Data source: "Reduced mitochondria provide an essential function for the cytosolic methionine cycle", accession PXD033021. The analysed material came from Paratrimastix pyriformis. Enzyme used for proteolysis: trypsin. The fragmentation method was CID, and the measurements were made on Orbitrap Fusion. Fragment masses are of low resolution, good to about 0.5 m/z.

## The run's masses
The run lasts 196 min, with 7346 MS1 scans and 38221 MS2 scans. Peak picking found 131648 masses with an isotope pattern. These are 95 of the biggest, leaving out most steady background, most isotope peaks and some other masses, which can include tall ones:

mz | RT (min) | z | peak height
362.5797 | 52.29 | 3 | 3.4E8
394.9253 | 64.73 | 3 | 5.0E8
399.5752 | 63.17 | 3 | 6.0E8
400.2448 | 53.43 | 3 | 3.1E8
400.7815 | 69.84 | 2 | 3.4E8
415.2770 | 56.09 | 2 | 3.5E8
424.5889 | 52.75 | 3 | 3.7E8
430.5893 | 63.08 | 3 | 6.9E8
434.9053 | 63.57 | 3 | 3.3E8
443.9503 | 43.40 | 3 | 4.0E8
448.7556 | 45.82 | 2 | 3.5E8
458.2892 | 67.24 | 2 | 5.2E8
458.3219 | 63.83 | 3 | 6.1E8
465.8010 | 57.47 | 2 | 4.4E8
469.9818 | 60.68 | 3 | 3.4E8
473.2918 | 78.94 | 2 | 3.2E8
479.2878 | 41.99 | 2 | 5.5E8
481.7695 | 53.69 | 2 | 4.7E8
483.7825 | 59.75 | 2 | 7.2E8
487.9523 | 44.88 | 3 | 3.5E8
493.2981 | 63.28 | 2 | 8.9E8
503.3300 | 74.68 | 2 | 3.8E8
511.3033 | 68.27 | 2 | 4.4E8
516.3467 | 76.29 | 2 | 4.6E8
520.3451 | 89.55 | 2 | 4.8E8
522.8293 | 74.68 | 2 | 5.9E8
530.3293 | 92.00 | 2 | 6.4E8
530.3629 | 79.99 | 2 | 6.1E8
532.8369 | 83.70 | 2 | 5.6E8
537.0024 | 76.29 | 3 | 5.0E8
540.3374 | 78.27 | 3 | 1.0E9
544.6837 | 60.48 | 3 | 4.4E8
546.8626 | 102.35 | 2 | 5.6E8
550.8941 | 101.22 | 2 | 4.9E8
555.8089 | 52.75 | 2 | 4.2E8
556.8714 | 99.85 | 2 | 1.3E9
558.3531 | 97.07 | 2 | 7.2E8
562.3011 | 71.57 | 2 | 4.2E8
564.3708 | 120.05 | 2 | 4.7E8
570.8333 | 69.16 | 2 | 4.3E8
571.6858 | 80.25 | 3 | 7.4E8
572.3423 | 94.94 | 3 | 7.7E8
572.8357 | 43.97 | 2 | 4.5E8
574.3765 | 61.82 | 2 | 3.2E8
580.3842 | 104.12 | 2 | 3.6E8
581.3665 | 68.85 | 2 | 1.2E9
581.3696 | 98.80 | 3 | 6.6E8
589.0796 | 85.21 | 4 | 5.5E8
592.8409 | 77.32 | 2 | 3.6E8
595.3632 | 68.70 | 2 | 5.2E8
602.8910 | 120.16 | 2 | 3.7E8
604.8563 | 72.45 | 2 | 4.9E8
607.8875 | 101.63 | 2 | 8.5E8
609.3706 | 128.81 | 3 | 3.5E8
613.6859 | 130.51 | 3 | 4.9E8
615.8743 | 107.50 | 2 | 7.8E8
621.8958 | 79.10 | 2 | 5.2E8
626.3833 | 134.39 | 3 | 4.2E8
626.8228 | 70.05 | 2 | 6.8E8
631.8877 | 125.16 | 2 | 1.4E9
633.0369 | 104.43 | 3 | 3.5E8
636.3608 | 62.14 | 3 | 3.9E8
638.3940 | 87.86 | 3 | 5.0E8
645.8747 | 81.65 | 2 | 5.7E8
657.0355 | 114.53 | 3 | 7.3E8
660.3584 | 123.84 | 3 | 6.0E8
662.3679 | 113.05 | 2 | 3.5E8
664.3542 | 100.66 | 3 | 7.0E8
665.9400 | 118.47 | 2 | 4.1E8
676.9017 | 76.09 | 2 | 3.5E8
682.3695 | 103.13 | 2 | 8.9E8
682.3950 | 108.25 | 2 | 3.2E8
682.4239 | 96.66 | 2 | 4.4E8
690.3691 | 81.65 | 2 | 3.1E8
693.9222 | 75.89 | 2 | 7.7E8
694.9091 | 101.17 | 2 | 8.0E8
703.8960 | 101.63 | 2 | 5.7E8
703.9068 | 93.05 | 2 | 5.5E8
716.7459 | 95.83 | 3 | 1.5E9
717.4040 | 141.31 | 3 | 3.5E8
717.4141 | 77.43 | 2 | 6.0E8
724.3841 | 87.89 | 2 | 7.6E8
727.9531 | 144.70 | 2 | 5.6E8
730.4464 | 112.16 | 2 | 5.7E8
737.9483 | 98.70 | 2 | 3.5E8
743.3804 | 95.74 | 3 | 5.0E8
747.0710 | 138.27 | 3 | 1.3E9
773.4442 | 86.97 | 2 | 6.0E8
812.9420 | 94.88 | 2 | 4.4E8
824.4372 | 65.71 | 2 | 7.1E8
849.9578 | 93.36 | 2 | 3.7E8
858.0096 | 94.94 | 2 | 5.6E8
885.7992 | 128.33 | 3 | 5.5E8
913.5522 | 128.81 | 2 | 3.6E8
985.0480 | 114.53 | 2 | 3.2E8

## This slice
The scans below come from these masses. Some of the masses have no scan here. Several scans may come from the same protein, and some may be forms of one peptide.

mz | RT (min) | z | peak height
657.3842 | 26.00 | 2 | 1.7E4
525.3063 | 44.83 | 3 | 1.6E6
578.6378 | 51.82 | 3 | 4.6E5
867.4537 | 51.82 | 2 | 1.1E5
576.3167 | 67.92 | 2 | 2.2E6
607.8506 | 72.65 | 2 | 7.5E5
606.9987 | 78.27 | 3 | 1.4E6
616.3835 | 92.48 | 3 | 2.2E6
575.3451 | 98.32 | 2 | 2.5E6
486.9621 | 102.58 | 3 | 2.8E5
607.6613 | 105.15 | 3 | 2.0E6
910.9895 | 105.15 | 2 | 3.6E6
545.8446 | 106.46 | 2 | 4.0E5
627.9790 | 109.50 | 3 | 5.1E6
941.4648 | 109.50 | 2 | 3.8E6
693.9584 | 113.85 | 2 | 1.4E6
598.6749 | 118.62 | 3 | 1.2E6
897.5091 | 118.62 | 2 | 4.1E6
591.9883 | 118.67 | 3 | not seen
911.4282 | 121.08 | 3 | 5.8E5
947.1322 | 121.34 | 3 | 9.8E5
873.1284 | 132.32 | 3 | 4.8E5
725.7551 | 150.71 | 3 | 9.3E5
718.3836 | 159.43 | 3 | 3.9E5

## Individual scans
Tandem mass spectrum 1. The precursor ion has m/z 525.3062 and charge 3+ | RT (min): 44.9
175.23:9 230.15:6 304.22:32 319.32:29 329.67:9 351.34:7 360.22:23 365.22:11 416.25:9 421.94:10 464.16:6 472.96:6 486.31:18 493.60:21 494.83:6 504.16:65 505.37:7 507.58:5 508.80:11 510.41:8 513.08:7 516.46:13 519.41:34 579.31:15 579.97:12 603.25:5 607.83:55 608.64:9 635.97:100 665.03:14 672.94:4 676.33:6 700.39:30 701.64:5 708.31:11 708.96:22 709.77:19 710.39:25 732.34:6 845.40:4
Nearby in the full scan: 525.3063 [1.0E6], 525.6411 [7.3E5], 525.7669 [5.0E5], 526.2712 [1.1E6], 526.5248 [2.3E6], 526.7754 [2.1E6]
Top candidate: [+229.1629]-K[+229.1629]AALEQDNAR
Probability correct: 95%
Peak annotations: {"607.83": "b7(2+)", "519.41": "parent-H2O(3+)", "700.39": "b9(2+)", "360.22": "y3", "486.31": "b5(2+)", "665.03": "b8(2+)", "365.22": "b3(2+)", "421.94": "b4(2+)", "175.23": "y1", "329.67": "b2(2+)", "732.34": "y6", "603.25": "y5", "845.40": "y7"}

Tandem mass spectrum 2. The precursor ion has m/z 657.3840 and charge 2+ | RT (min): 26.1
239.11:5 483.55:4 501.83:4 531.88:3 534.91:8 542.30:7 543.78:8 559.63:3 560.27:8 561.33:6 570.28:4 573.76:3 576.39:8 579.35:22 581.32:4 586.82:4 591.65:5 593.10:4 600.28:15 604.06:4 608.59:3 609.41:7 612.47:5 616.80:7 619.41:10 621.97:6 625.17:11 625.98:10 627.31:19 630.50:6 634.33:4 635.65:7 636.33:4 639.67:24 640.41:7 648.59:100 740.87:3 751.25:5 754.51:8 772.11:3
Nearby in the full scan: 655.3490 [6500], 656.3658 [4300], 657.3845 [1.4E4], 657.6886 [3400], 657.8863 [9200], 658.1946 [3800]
Top candidate: [+229.1629]-RRPDNSLAR
Probability correct: 40%
Other contenders: none of these (prob. 60%)
Peak annotations: {"648.59": "parent-H2O(2+)", "639.67": "b3", "534.91": "b7(2+)", "560.27": "y5"}

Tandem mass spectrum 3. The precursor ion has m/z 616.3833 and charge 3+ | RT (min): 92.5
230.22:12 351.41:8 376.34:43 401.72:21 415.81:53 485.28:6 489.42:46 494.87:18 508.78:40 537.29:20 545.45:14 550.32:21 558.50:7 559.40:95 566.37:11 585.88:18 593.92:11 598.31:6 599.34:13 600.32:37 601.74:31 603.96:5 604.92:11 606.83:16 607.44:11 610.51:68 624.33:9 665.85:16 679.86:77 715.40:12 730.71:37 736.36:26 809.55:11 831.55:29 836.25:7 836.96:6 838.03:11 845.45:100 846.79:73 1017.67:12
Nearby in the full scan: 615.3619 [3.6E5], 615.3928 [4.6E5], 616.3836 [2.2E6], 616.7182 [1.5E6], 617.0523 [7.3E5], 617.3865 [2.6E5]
Top candidate: [+229.1629]-K[+229.1629]NEWTLQLK[+229.1629]
Probability correct: 99%
Peak annotations: {"559.40": "b5(2+) or a1", "679.86": "b7(2+)", "610.51": "parent-H2O(3+)", "415.81": "b3(2+)", "489.42": "y2", "376.34": "y1", "508.78": "b4(2+)", "730.71": "y4", "831.55": "y5", "736.36": "b8(2+)", "550.32": "b5-H2O(2+)", "606.83": "b6-H2O(2+)", "1017.67": "y6", "351.41": "b2(2+)"}

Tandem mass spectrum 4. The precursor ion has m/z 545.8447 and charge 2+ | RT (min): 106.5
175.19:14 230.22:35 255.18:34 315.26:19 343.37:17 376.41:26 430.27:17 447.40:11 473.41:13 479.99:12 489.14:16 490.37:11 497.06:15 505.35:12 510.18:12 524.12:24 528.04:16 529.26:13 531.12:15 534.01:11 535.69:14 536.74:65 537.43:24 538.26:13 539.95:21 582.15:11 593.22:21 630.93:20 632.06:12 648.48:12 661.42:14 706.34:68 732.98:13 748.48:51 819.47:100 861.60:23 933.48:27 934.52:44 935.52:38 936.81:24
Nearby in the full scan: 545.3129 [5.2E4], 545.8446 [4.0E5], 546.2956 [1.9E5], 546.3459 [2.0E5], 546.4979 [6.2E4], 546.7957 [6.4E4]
Top candidate: [+229.1629]-LSYLIPR
Probability correct: 99%
Peak annotations: {"819.47": "b5", "706.34": "b4", "536.74": "parent-H2O(2+)", "748.48": "y6", "593.22": "b3", "315.26": "a1", "343.37": "b1", "430.27": "b2", "661.42": "y5", "175.19": "y1"}

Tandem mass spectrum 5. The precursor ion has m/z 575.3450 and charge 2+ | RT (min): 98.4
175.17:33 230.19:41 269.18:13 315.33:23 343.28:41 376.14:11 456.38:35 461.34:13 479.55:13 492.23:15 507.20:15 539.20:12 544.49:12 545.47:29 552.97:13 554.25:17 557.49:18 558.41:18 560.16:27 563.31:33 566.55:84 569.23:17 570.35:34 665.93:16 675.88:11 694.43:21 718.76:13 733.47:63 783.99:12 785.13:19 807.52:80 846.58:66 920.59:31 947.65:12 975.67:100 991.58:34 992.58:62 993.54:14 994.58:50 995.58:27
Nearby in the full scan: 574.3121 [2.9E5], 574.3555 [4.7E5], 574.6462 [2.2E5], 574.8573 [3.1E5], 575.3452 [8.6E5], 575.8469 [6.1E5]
Top candidate: [+229.1629]-IINYLER
Probability correct: 90%
Peak annotations: {"975.67": "b6", "566.55": "parent-H2O(2+)", "807.52": "y6", "846.58": "b5", "733.47": "b4", "343.28": "b1", "456.38": "b2", "570.35": "b3", "175.17": "y1", "315.33": "a1", "694.43": "y5", "947.65": "a6"}

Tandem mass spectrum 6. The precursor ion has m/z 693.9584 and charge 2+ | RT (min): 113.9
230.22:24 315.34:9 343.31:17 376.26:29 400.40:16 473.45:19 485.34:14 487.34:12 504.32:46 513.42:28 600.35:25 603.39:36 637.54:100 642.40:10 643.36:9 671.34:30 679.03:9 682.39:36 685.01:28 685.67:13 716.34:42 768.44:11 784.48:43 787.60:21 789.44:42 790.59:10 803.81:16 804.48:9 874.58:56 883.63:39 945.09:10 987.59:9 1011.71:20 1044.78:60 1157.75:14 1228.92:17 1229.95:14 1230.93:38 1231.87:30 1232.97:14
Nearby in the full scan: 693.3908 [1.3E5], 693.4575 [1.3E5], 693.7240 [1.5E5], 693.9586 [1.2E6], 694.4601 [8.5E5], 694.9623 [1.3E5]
Top candidate: [+229.1629]-LGLSALVQK[+229.1629]
Probability correct: 99%
Peak annotations: {"1044.78": "y8", "874.58": "y6", "504.32": "y2", "784.48": "b6", "716.34": "y4", "883.63": "b7", "603.39": "y3", "671.34": "b5", "376.26": "y1", "513.42": "b3", "685.01": "parent-H2O(2+)", "600.35": "b4", "787.60": "y5", "1011.71": "b8", "343.31": "b1", "400.40": "b2", "485.34": "a3", "487.34": "y2-NH3", "987.59": "y7", "315.34": "a1"}

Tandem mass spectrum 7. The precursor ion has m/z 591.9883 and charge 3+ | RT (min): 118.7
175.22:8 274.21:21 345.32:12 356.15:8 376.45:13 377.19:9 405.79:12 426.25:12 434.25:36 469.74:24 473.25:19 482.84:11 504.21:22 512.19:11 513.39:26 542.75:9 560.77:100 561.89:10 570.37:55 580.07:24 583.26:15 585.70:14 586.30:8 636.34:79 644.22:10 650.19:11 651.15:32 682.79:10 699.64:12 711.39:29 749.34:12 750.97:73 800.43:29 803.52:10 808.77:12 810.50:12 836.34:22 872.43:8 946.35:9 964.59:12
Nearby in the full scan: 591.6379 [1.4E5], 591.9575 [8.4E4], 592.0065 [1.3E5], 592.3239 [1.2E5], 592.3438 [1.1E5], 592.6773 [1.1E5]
Top candidate: [+229.1629]-FPIGIDVYDVGGHR
Probability correct: 60%
Other contenders: none of these (prob. 40%)
Peak annotations: {"434.25": "y12(3+)", "651.15": "y12(2+)", "800.43": "b13(2+)", "426.25": "y4", "699.64": "y13(2+)", "803.52": "y7", "644.22": "b4", "377.19": "b1", "586.30": "parent-H2O(3+)", "872.43": "b6", "175.22": "y1"}

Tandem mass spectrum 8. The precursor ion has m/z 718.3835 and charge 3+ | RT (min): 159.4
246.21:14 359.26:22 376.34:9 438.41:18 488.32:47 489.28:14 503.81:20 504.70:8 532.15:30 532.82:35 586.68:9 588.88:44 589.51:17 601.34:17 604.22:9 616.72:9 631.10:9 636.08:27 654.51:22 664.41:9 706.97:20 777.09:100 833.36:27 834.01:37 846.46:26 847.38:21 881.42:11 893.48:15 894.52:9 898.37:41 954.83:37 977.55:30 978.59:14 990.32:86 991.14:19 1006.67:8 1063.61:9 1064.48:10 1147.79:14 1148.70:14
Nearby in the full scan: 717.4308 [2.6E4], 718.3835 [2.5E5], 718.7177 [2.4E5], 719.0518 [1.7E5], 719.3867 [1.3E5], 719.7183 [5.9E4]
Top candidate: [+229.1629]-TM[+15.9949]QTSVLGIMNMLELAR
Probability correct: 99%
Peak annotations: {"777.09": "b12(2+)", "990.32": "b16(2+)", "488.32": "y4", "588.88": "b9(2+)", "898.37": "b14(2+)", "954.83": "b15(2+)", "977.55": "y8", "833.36": "b13(2+)", "846.46": "y7", "359.26": "y3", "654.51": "b10(2+)", "503.81": "b7(2+)", "601.34": "y5", "893.48": "b6", "246.21": "y2", "631.10": "y11(2+)", "1063.61": "b8", "894.52": "b6 M+1", "1006.67": "b7"}

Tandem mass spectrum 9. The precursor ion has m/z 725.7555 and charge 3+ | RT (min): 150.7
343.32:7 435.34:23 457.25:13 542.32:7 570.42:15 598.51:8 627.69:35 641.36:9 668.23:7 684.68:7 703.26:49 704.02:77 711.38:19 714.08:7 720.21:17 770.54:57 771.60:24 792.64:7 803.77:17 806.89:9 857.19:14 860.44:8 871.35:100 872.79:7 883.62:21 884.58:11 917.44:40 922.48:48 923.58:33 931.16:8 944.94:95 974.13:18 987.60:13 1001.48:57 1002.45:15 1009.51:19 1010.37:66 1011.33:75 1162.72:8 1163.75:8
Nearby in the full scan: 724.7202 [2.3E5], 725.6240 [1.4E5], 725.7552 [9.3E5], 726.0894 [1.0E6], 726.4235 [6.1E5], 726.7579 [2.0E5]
Top candidate: [+229.1629]-LNIAELLTRPNFEFIR
Probability correct: 99%
Peak annotations: {"871.35": "b13(2+)", "944.94": "b14(2+)", "770.54": "b5", "1001.48": "b15(2+)", "703.26": "y11(2+)", "922.48": "y7", "917.44": "y15(2+)", "627.69": "b9(2+)", "923.58": "y7 M+1", "771.60": "b5 M+1", "435.34": "y3", "883.62": "b6", "711.38": "y5", "803.77": "y13(2+)", "570.42": "b3", "457.25": "b2", "884.58": "b6 M+1", "806.89": "b12(2+)", "641.36": "b4", "860.44": "y14(2+)", "1162.72": "y9-NH3", "542.32": "a3", "343.32": "b1"}

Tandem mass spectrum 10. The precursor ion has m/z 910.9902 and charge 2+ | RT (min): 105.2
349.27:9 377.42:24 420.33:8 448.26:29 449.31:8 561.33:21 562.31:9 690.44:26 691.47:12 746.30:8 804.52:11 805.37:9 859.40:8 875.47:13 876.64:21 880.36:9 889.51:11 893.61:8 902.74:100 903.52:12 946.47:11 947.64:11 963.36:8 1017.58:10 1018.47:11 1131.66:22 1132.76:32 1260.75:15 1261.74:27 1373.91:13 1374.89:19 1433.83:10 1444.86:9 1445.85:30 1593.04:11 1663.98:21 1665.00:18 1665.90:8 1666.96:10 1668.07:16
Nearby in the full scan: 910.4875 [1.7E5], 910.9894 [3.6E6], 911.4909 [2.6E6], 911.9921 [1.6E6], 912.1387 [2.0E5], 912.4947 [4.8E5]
Top candidate: [+229.1629]-FALENASLNNETLR
Probability correct: 99%
Peak annotations: {"448.26": "b2", "690.44": "b4", "377.42": "b1", "1131.66": "y10", "561.33": "b3", "1260.75": "y11", "875.47": "b6", "1373.91": "y12", "691.47": "b4 M+1", "946.47": "y8", "804.52": "b5", "1017.58": "y9", "1444.86": "y13", "349.27": "a1", "562.31": "b3 M+1", "859.40": "y7", "746.30": "y6", "449.31": "b2 M+1", "420.33": "a2"}

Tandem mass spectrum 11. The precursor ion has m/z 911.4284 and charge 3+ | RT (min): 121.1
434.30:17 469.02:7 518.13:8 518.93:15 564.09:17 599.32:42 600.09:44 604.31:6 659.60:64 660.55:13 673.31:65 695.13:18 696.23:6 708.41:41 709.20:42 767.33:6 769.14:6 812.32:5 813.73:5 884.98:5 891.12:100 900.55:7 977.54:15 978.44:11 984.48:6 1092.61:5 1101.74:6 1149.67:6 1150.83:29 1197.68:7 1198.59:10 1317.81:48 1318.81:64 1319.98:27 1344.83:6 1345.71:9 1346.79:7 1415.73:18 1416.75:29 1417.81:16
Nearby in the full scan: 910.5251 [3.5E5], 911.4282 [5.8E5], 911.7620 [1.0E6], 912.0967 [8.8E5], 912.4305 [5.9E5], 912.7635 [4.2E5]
Top candidate: [+229.1629]-GC[+57.0215]QYEC[+57.0215]VAFAPAGDPIYAVGSDR
Probability correct: 90%
Peak annotations: {"659.60": "y13(2+)", "1317.81": "y13", "599.32": "b8(2+)", "708.41": "b10(2+)", "695.13": "y14(2+)", "1415.73": "b10", "434.30": "y4", "564.09": "b7(2+)", "977.54": "y9", "978.44": "y9 M+1", "1197.68": "b8", "1344.83": "b9", "1149.67": "y11", "604.31": "y6", "767.33": "y7", "1092.61": "y10"}

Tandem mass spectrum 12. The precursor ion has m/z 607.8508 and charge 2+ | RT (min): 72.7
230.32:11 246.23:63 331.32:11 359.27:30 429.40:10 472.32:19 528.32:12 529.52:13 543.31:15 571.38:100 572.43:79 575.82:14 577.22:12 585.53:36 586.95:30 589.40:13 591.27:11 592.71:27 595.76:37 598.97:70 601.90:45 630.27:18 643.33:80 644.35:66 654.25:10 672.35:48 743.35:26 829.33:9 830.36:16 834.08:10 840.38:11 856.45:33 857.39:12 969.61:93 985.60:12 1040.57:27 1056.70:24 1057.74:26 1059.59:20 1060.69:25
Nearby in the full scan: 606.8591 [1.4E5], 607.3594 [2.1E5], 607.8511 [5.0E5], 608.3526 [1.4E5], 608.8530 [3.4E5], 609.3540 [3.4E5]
Top candidate: [+229.1629]-ELLSPAEAR
Probability correct: 98%
Peak annotations: {"969.61": "b7", "598.97": "parent-H2O(2+)", "246.23": "y2", "672.35": "b4", "585.53": "b3", "856.45": "y8", "359.27": "b1", "1040.57": "b8", "743.35": "y7", "472.32": "b2", "630.27": "y6", "543.31": "y5", "857.39": "y8 M+1", "331.32": "a1", "840.38": "b6"}

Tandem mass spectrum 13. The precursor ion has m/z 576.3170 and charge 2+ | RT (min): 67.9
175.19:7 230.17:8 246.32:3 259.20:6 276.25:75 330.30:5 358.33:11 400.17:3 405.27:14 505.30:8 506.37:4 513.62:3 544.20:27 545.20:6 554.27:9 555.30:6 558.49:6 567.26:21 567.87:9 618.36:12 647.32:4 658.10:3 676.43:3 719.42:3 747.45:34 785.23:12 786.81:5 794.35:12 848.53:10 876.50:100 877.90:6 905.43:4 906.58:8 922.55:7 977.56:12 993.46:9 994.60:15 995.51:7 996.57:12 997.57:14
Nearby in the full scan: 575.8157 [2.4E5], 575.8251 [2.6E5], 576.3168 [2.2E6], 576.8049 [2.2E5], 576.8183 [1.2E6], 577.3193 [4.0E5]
Top candidate: [+229.1629]-QFLEETR
Probability correct: 99%
Peak annotations: {"876.50": "b5", "276.25": "y2", "747.45": "b4", "567.26": "parent-H2O(2+)", "405.27": "y3", "977.56": "b6", "794.35": "y6", "618.36": "b3", "358.33": "b1", "848.53": "a5", "505.30": "b2", "175.19": "y1", "259.20": "y2-NH3", "330.30": "a1", "647.32": "y5", "719.42": "a4"}

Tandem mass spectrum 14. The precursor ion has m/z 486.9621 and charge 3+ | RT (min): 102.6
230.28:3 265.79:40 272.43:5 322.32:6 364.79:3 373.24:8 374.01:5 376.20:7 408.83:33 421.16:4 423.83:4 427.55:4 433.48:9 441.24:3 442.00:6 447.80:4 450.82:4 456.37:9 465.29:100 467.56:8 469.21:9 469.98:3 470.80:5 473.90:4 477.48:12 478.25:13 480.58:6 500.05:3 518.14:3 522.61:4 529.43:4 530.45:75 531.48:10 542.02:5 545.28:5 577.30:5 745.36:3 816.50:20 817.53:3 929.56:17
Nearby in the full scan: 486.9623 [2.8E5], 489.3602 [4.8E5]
Top candidate: [+229.1629]-FPAEAALPGK[+229.1629]
Probability correct: 99%
Peak annotations: {"465.29": "b7(2+)", "530.45": "y3", "265.79": "y3(2+)", "408.83": "b6(2+)", "816.50": "b6", "929.56": "b7", "531.48": "y3 M+1", "433.48": "y2", "456.37": "b2-H2O or b7-H2O(2+)", "373.24": "b5(2+)", "376.20": "y1", "322.32": "y4(2+)", "542.02": "y9(2+)", "545.28": "b3", "817.53": "b6 M+1", "745.36": "b5"}

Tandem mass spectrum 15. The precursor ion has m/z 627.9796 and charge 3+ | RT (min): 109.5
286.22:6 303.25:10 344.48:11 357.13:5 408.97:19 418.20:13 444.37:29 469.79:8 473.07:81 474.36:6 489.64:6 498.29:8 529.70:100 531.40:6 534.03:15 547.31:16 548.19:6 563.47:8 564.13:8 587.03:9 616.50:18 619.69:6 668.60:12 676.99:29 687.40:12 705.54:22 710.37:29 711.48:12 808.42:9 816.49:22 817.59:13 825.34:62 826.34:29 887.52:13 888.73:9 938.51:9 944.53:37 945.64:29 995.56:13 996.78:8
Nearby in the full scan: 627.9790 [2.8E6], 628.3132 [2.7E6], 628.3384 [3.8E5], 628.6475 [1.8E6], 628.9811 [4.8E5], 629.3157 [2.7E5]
Top candidate: [+229.1629]-LC[+57.0215]LAEAGIDYEDQR
Probability correct: 98%
Peak annotations: {"529.70": "b8(2+)", "473.07": "b7(2+)", "825.34": "y6", "944.53": "b7", "826.34": "y6 M+1", "710.37": "y5", "816.49": "b5", "616.50": "b3", "547.31": "y4", "534.03": "y9(2+)", "418.20": "y3", "887.52": "b6", "995.56": "y8", "817.59": "b5 M+1", "711.48": "y5 M+1", "668.60": "b10(2+)", "687.40": "b4", "303.25": "y2", "587.03": "b9(2+)", "808.42": "y6-NH3", "938.51": "y7", "469.79": "y7(2+)", "498.29": "y8(2+)", "548.19": "y4 M+1", "286.22": "y2-NH3"}

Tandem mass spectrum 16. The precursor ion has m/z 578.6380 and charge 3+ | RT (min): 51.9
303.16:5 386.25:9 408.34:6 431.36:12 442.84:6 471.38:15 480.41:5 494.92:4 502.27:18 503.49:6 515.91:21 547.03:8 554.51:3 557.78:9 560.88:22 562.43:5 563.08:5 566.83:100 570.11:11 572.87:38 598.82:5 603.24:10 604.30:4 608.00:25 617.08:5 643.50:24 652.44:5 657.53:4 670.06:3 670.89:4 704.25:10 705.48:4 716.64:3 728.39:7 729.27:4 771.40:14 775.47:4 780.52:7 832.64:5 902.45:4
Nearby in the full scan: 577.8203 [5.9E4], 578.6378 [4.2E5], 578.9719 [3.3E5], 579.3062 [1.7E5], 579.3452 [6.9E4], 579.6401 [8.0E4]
Top candidate: [+229.1629]-LQADASSGATTAQQR
Probability correct: 99%
Peak annotations: {"572.87": "parent-H2O(3+)", "608.00": "b11-H2O(2+)", "643.50": "b12-H2O(2+)", "515.91": "b9(2+)", "502.27": "y4", "471.38": "b2", "771.40": "b14-H2O(2+)", "431.36": "y3", "603.24": "y5", "704.25": "y6", "557.78": "b10-H2O(2+) or b10-NH3(2+)", "728.39": "b5", "780.52": "b14(2+)", "303.16": "y2", "652.44": "b12(2+)", "480.41": "b8(2+)", "657.53": "b4", "604.30": "y5 M+1", "902.45": "b7", "775.47": "y7", "729.27": "b5 M+1"}

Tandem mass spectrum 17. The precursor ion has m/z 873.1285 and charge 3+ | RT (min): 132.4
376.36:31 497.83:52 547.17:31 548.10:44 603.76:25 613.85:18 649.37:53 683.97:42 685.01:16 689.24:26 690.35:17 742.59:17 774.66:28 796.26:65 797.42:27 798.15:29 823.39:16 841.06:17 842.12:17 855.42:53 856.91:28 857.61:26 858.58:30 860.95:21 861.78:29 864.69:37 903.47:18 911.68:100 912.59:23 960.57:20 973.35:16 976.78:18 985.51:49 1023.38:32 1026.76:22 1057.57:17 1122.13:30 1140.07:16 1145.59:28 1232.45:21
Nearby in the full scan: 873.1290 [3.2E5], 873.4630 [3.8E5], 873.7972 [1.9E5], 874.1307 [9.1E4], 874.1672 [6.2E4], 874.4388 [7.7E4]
Top candidate: [+229.1629]-LVNEGHDVIC[+57.0215]LDNLFTGDK[+229.1629]
Probability correct: 99%
Peak annotations: {"911.68": "b14(2+)", "796.26": "y5", "855.42": "b13(2+)", "649.37": "y4", "497.83": "b7(2+)", "985.51": "b15(2+)", "548.10": "y3", "683.97": "b10(2+)", "1023.38": "y7", "547.17": "b8(2+)", "376.36": "y1", "798.15": "b12(2+)", "797.42": "y5 M+1", "603.76": "b9(2+)", "860.95": "y13-H2O(2+)"}

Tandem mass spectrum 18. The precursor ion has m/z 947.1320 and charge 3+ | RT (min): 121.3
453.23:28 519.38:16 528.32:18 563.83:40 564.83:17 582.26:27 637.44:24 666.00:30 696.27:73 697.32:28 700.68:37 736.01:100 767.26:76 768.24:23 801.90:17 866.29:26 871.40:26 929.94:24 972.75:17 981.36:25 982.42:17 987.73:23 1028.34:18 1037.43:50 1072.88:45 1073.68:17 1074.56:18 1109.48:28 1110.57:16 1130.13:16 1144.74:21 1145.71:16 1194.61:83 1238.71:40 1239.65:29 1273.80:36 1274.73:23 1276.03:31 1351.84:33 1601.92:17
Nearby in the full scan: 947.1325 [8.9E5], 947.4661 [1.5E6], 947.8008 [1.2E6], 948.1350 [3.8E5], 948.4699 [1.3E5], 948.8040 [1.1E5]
Top candidate: [+229.1629]-LIADTQTTAEGSALEQDVANEYDR
Probability correct: 99%
Peak annotations: {"736.01": "b13-H2O(2+)", "767.26": "y6", "696.27": "y5", "1037.43": "b18(2+)", "1072.88": "b19(2+)", "1238.71": "y10", "700.68": "b12-H2O(2+)", "1273.80": "b10", "1351.84": "y11", "1276.03": "b22(2+)", "666.00": "b11(2+)", "1239.65": "y10 M+1", "1109.48": "y9", "697.32": "y5 M+1", "453.23": "y3", "582.26": "y4", "871.40": "b6", "866.29": "y7 or b15(2+)", "981.36": "y8", "637.44": "b10(2+)", "929.94": "b16(2+)", "987.73": "b17(2+)", "1274.73": "b10 M+1", "768.24": "y6 M+1", "1144.74": "b9", "1028.34": "b18-H2O(2+)", "1601.92": "b14", "801.90": "b14(2+)", "972.75": "b7", "982.42": "y8 M+1", "1145.71": "b9 M+1", "1110.57": "y9 M+1"}

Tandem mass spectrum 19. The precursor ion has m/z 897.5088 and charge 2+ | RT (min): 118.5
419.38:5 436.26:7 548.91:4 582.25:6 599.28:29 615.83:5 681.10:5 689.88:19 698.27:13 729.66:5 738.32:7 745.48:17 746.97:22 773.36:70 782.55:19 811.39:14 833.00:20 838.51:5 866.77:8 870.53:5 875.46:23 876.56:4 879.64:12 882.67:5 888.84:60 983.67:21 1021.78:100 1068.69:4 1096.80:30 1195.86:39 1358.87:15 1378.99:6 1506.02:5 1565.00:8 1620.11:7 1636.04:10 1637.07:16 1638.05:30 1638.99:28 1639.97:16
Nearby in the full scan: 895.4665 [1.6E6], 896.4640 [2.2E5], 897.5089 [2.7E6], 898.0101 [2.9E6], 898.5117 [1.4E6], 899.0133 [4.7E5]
Top candidate: [+42.0106]-STANK[+229.1629]PILVYFGGR
Probability correct: 99%
Peak annotations: {"1021.78": "y9", "773.36": "b5", "888.84": "parent-H2O(2+)", "1195.86": "b9", "1096.80": "b8", "599.28": "y5", "746.97": "y11(2+)", "983.67": "b7", "833.00": "y13(2+)", "689.88": "y10(2+)", "782.55": "y12(2+)", "745.48": "a5", "1358.87": "b10", "811.39": "y7", "698.27": "y6", "1620.11": "b13", "436.26": "y4", "582.25": "y5-NH3", "1378.99": "y10", "1506.02": "b11", "419.38": "y4-NH3", "870.53": "b6", "1068.69": "a8", "548.91": "b8(2+)"}

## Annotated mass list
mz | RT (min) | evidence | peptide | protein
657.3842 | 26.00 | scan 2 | [+229.1629]-RRPDNSLAR (only a guess) | UDP-glucuronic acid decarboxylase 1 (A0ABQ8U5L2), if the peptide is right
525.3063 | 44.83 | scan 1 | [+229.1629]-K[+229.1629]AALEQDNAR | Charged multivesicular body protein 4b (A0ABQ8UWB9)
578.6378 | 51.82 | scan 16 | [+229.1629]-LQADASSGATTAQQR | Carboxy-terminal kinesin 2 (A0ABQ8UR52)
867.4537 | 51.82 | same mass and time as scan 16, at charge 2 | [+229.1629]-LQADASSGATTAQQR | Carboxy-terminal kinesin 2 (A0ABQ8UR52)
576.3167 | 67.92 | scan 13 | [+229.1629]-QFLEETR | Cilia- and flagella-associated protein 57 (A0ABQ8UFZ9)
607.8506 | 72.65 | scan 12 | [+229.1629]-ELLSPAEAR | Carboxy-terminal kinesin 2 (A0ABQ8UR52)
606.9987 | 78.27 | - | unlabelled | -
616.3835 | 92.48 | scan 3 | [+229.1629]-K[+229.1629]NEWTLQLK[+229.1629] | Cilia- and flagella-associated protein 57 (A0ABQ8UFZ9)
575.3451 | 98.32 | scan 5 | [+229.1629]-IINYLER | Cilia- and flagella-associated protein 57 (A0ABQ8UFZ9)
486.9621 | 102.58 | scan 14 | [+229.1629]-FPAEAALPGK[+229.1629] | GH3 auxin-responsive promoter-binding protein (A0ABQ8UL01)
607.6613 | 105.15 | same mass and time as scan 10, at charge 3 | [+229.1629]-FALENASLNNETLR | Charged multivesicular body protein 4b (A0ABQ8UWB9)
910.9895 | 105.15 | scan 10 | [+229.1629]-FALENASLNNETLR | Charged multivesicular body protein 4b (A0ABQ8UWB9)
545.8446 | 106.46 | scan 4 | [+229.1629]-LSYLIPR | peptidylprolyl isomerase (A0ABQ8UD62)
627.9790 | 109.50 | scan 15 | [+229.1629]-LC[+57.0215]LAEAGIDYEDQR | peptidylprolyl isomerase (A0ABQ8UD62)
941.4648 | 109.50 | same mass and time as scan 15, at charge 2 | [+229.1629]-LC[+57.0215]LAEAGIDYEDQR | peptidylprolyl isomerase (A0ABQ8UD62)
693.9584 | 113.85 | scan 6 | [+229.1629]-LGLSALVQK[+229.1629] | GH3 auxin-responsive promoter-binding protein (A0ABQ8UL01)
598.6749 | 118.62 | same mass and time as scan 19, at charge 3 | [+42.0106]-STANK[+229.1629]PILVYFGGR | peptidylprolyl isomerase (A0ABQ8UD62)
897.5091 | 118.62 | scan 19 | [+42.0106]-STANK[+229.1629]PILVYFGGR | peptidylprolyl isomerase (A0ABQ8UD62)
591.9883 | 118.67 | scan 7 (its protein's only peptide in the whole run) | [+229.1629]-FPIGIDVYDVGGHR (uncertain) | Calpain-type cysteine protease family (A0ABQ8UTL9), if the peptide is right (rests on one peptide)
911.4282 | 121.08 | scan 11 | [+229.1629]-GC[+57.0215]QYEC[+57.0215]VAFAPAGDPIYAVGSDR | Cilia- and flagella-associated protein 57 (A0ABQ8UFZ9)
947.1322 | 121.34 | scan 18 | [+229.1629]-LIADTQTTAEGSALEQDVANEYDR | Cilia- and flagella-associated protein 57 (A0ABQ8UFZ9)
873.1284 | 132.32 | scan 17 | [+229.1629]-LVNEGHDVIC[+57.0215]LDNLFTGDK[+229.1629] | UDP-glucuronic acid decarboxylase 1 (A0ABQ8U5L2)
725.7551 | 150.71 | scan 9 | [+229.1629]-LNIAELLTRPNFEFIR | UDP-glucuronic acid decarboxylase 1 (A0ABQ8U5L2)
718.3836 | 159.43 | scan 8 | [+229.1629]-TM[+15.9949]QTSVLGIMNMLELAR | UDP-glucuronic acid decarboxylase 1 (A0ABQ8U5L2)

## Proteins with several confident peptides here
- Scans 1 and 10: 2 peptides of Charged multivesicular body protein 4b (PAPYR_754, A0ABQ8UWB9). These scans cover residues 39-48 and 88-101 of its 234 residues.
- Scans 3, 5, 11, 13 and 18: 5 peptides of Cilia- and flagella-associated protein 57 (PAPYR_6134, A0ABQ8UFZ9). These scans cover residues 37-43, 180-202, 465-473, 900-923 and 926-932 of its 1096 residues.
- Scans 4, 15 and 19: 3 peptides of peptidylprolyl isomerase (PAPYR_7939, A0ABQ8UD62). These scans cover residues 2-15, 23-36 and 463-469 of its 753 residues.
- Scans 6 and 14: 2 peptides of GH3 auxin-responsive promoter-binding protein (PAPYR_4907, A0ABQ8UL01). These scans cover residues 279-287 and 925-934 of its 1085 residues.
- Scans 8, 9 and 17: 3 peptides of UDP-glucuronic acid decarboxylase 1 (PAPYR_10609, A0ABQ8U5L2). These scans cover residues 33-67 and 100-116 of its 336 residues. Scan 2 may belong here too.
- Scans 12 and 16: 2 peptides of Carboxy-terminal kinesin 2 (PAPYR_1729, A0ABQ8UR52). These scans cover residues 718-726 and 826-840 of its 1391 residues.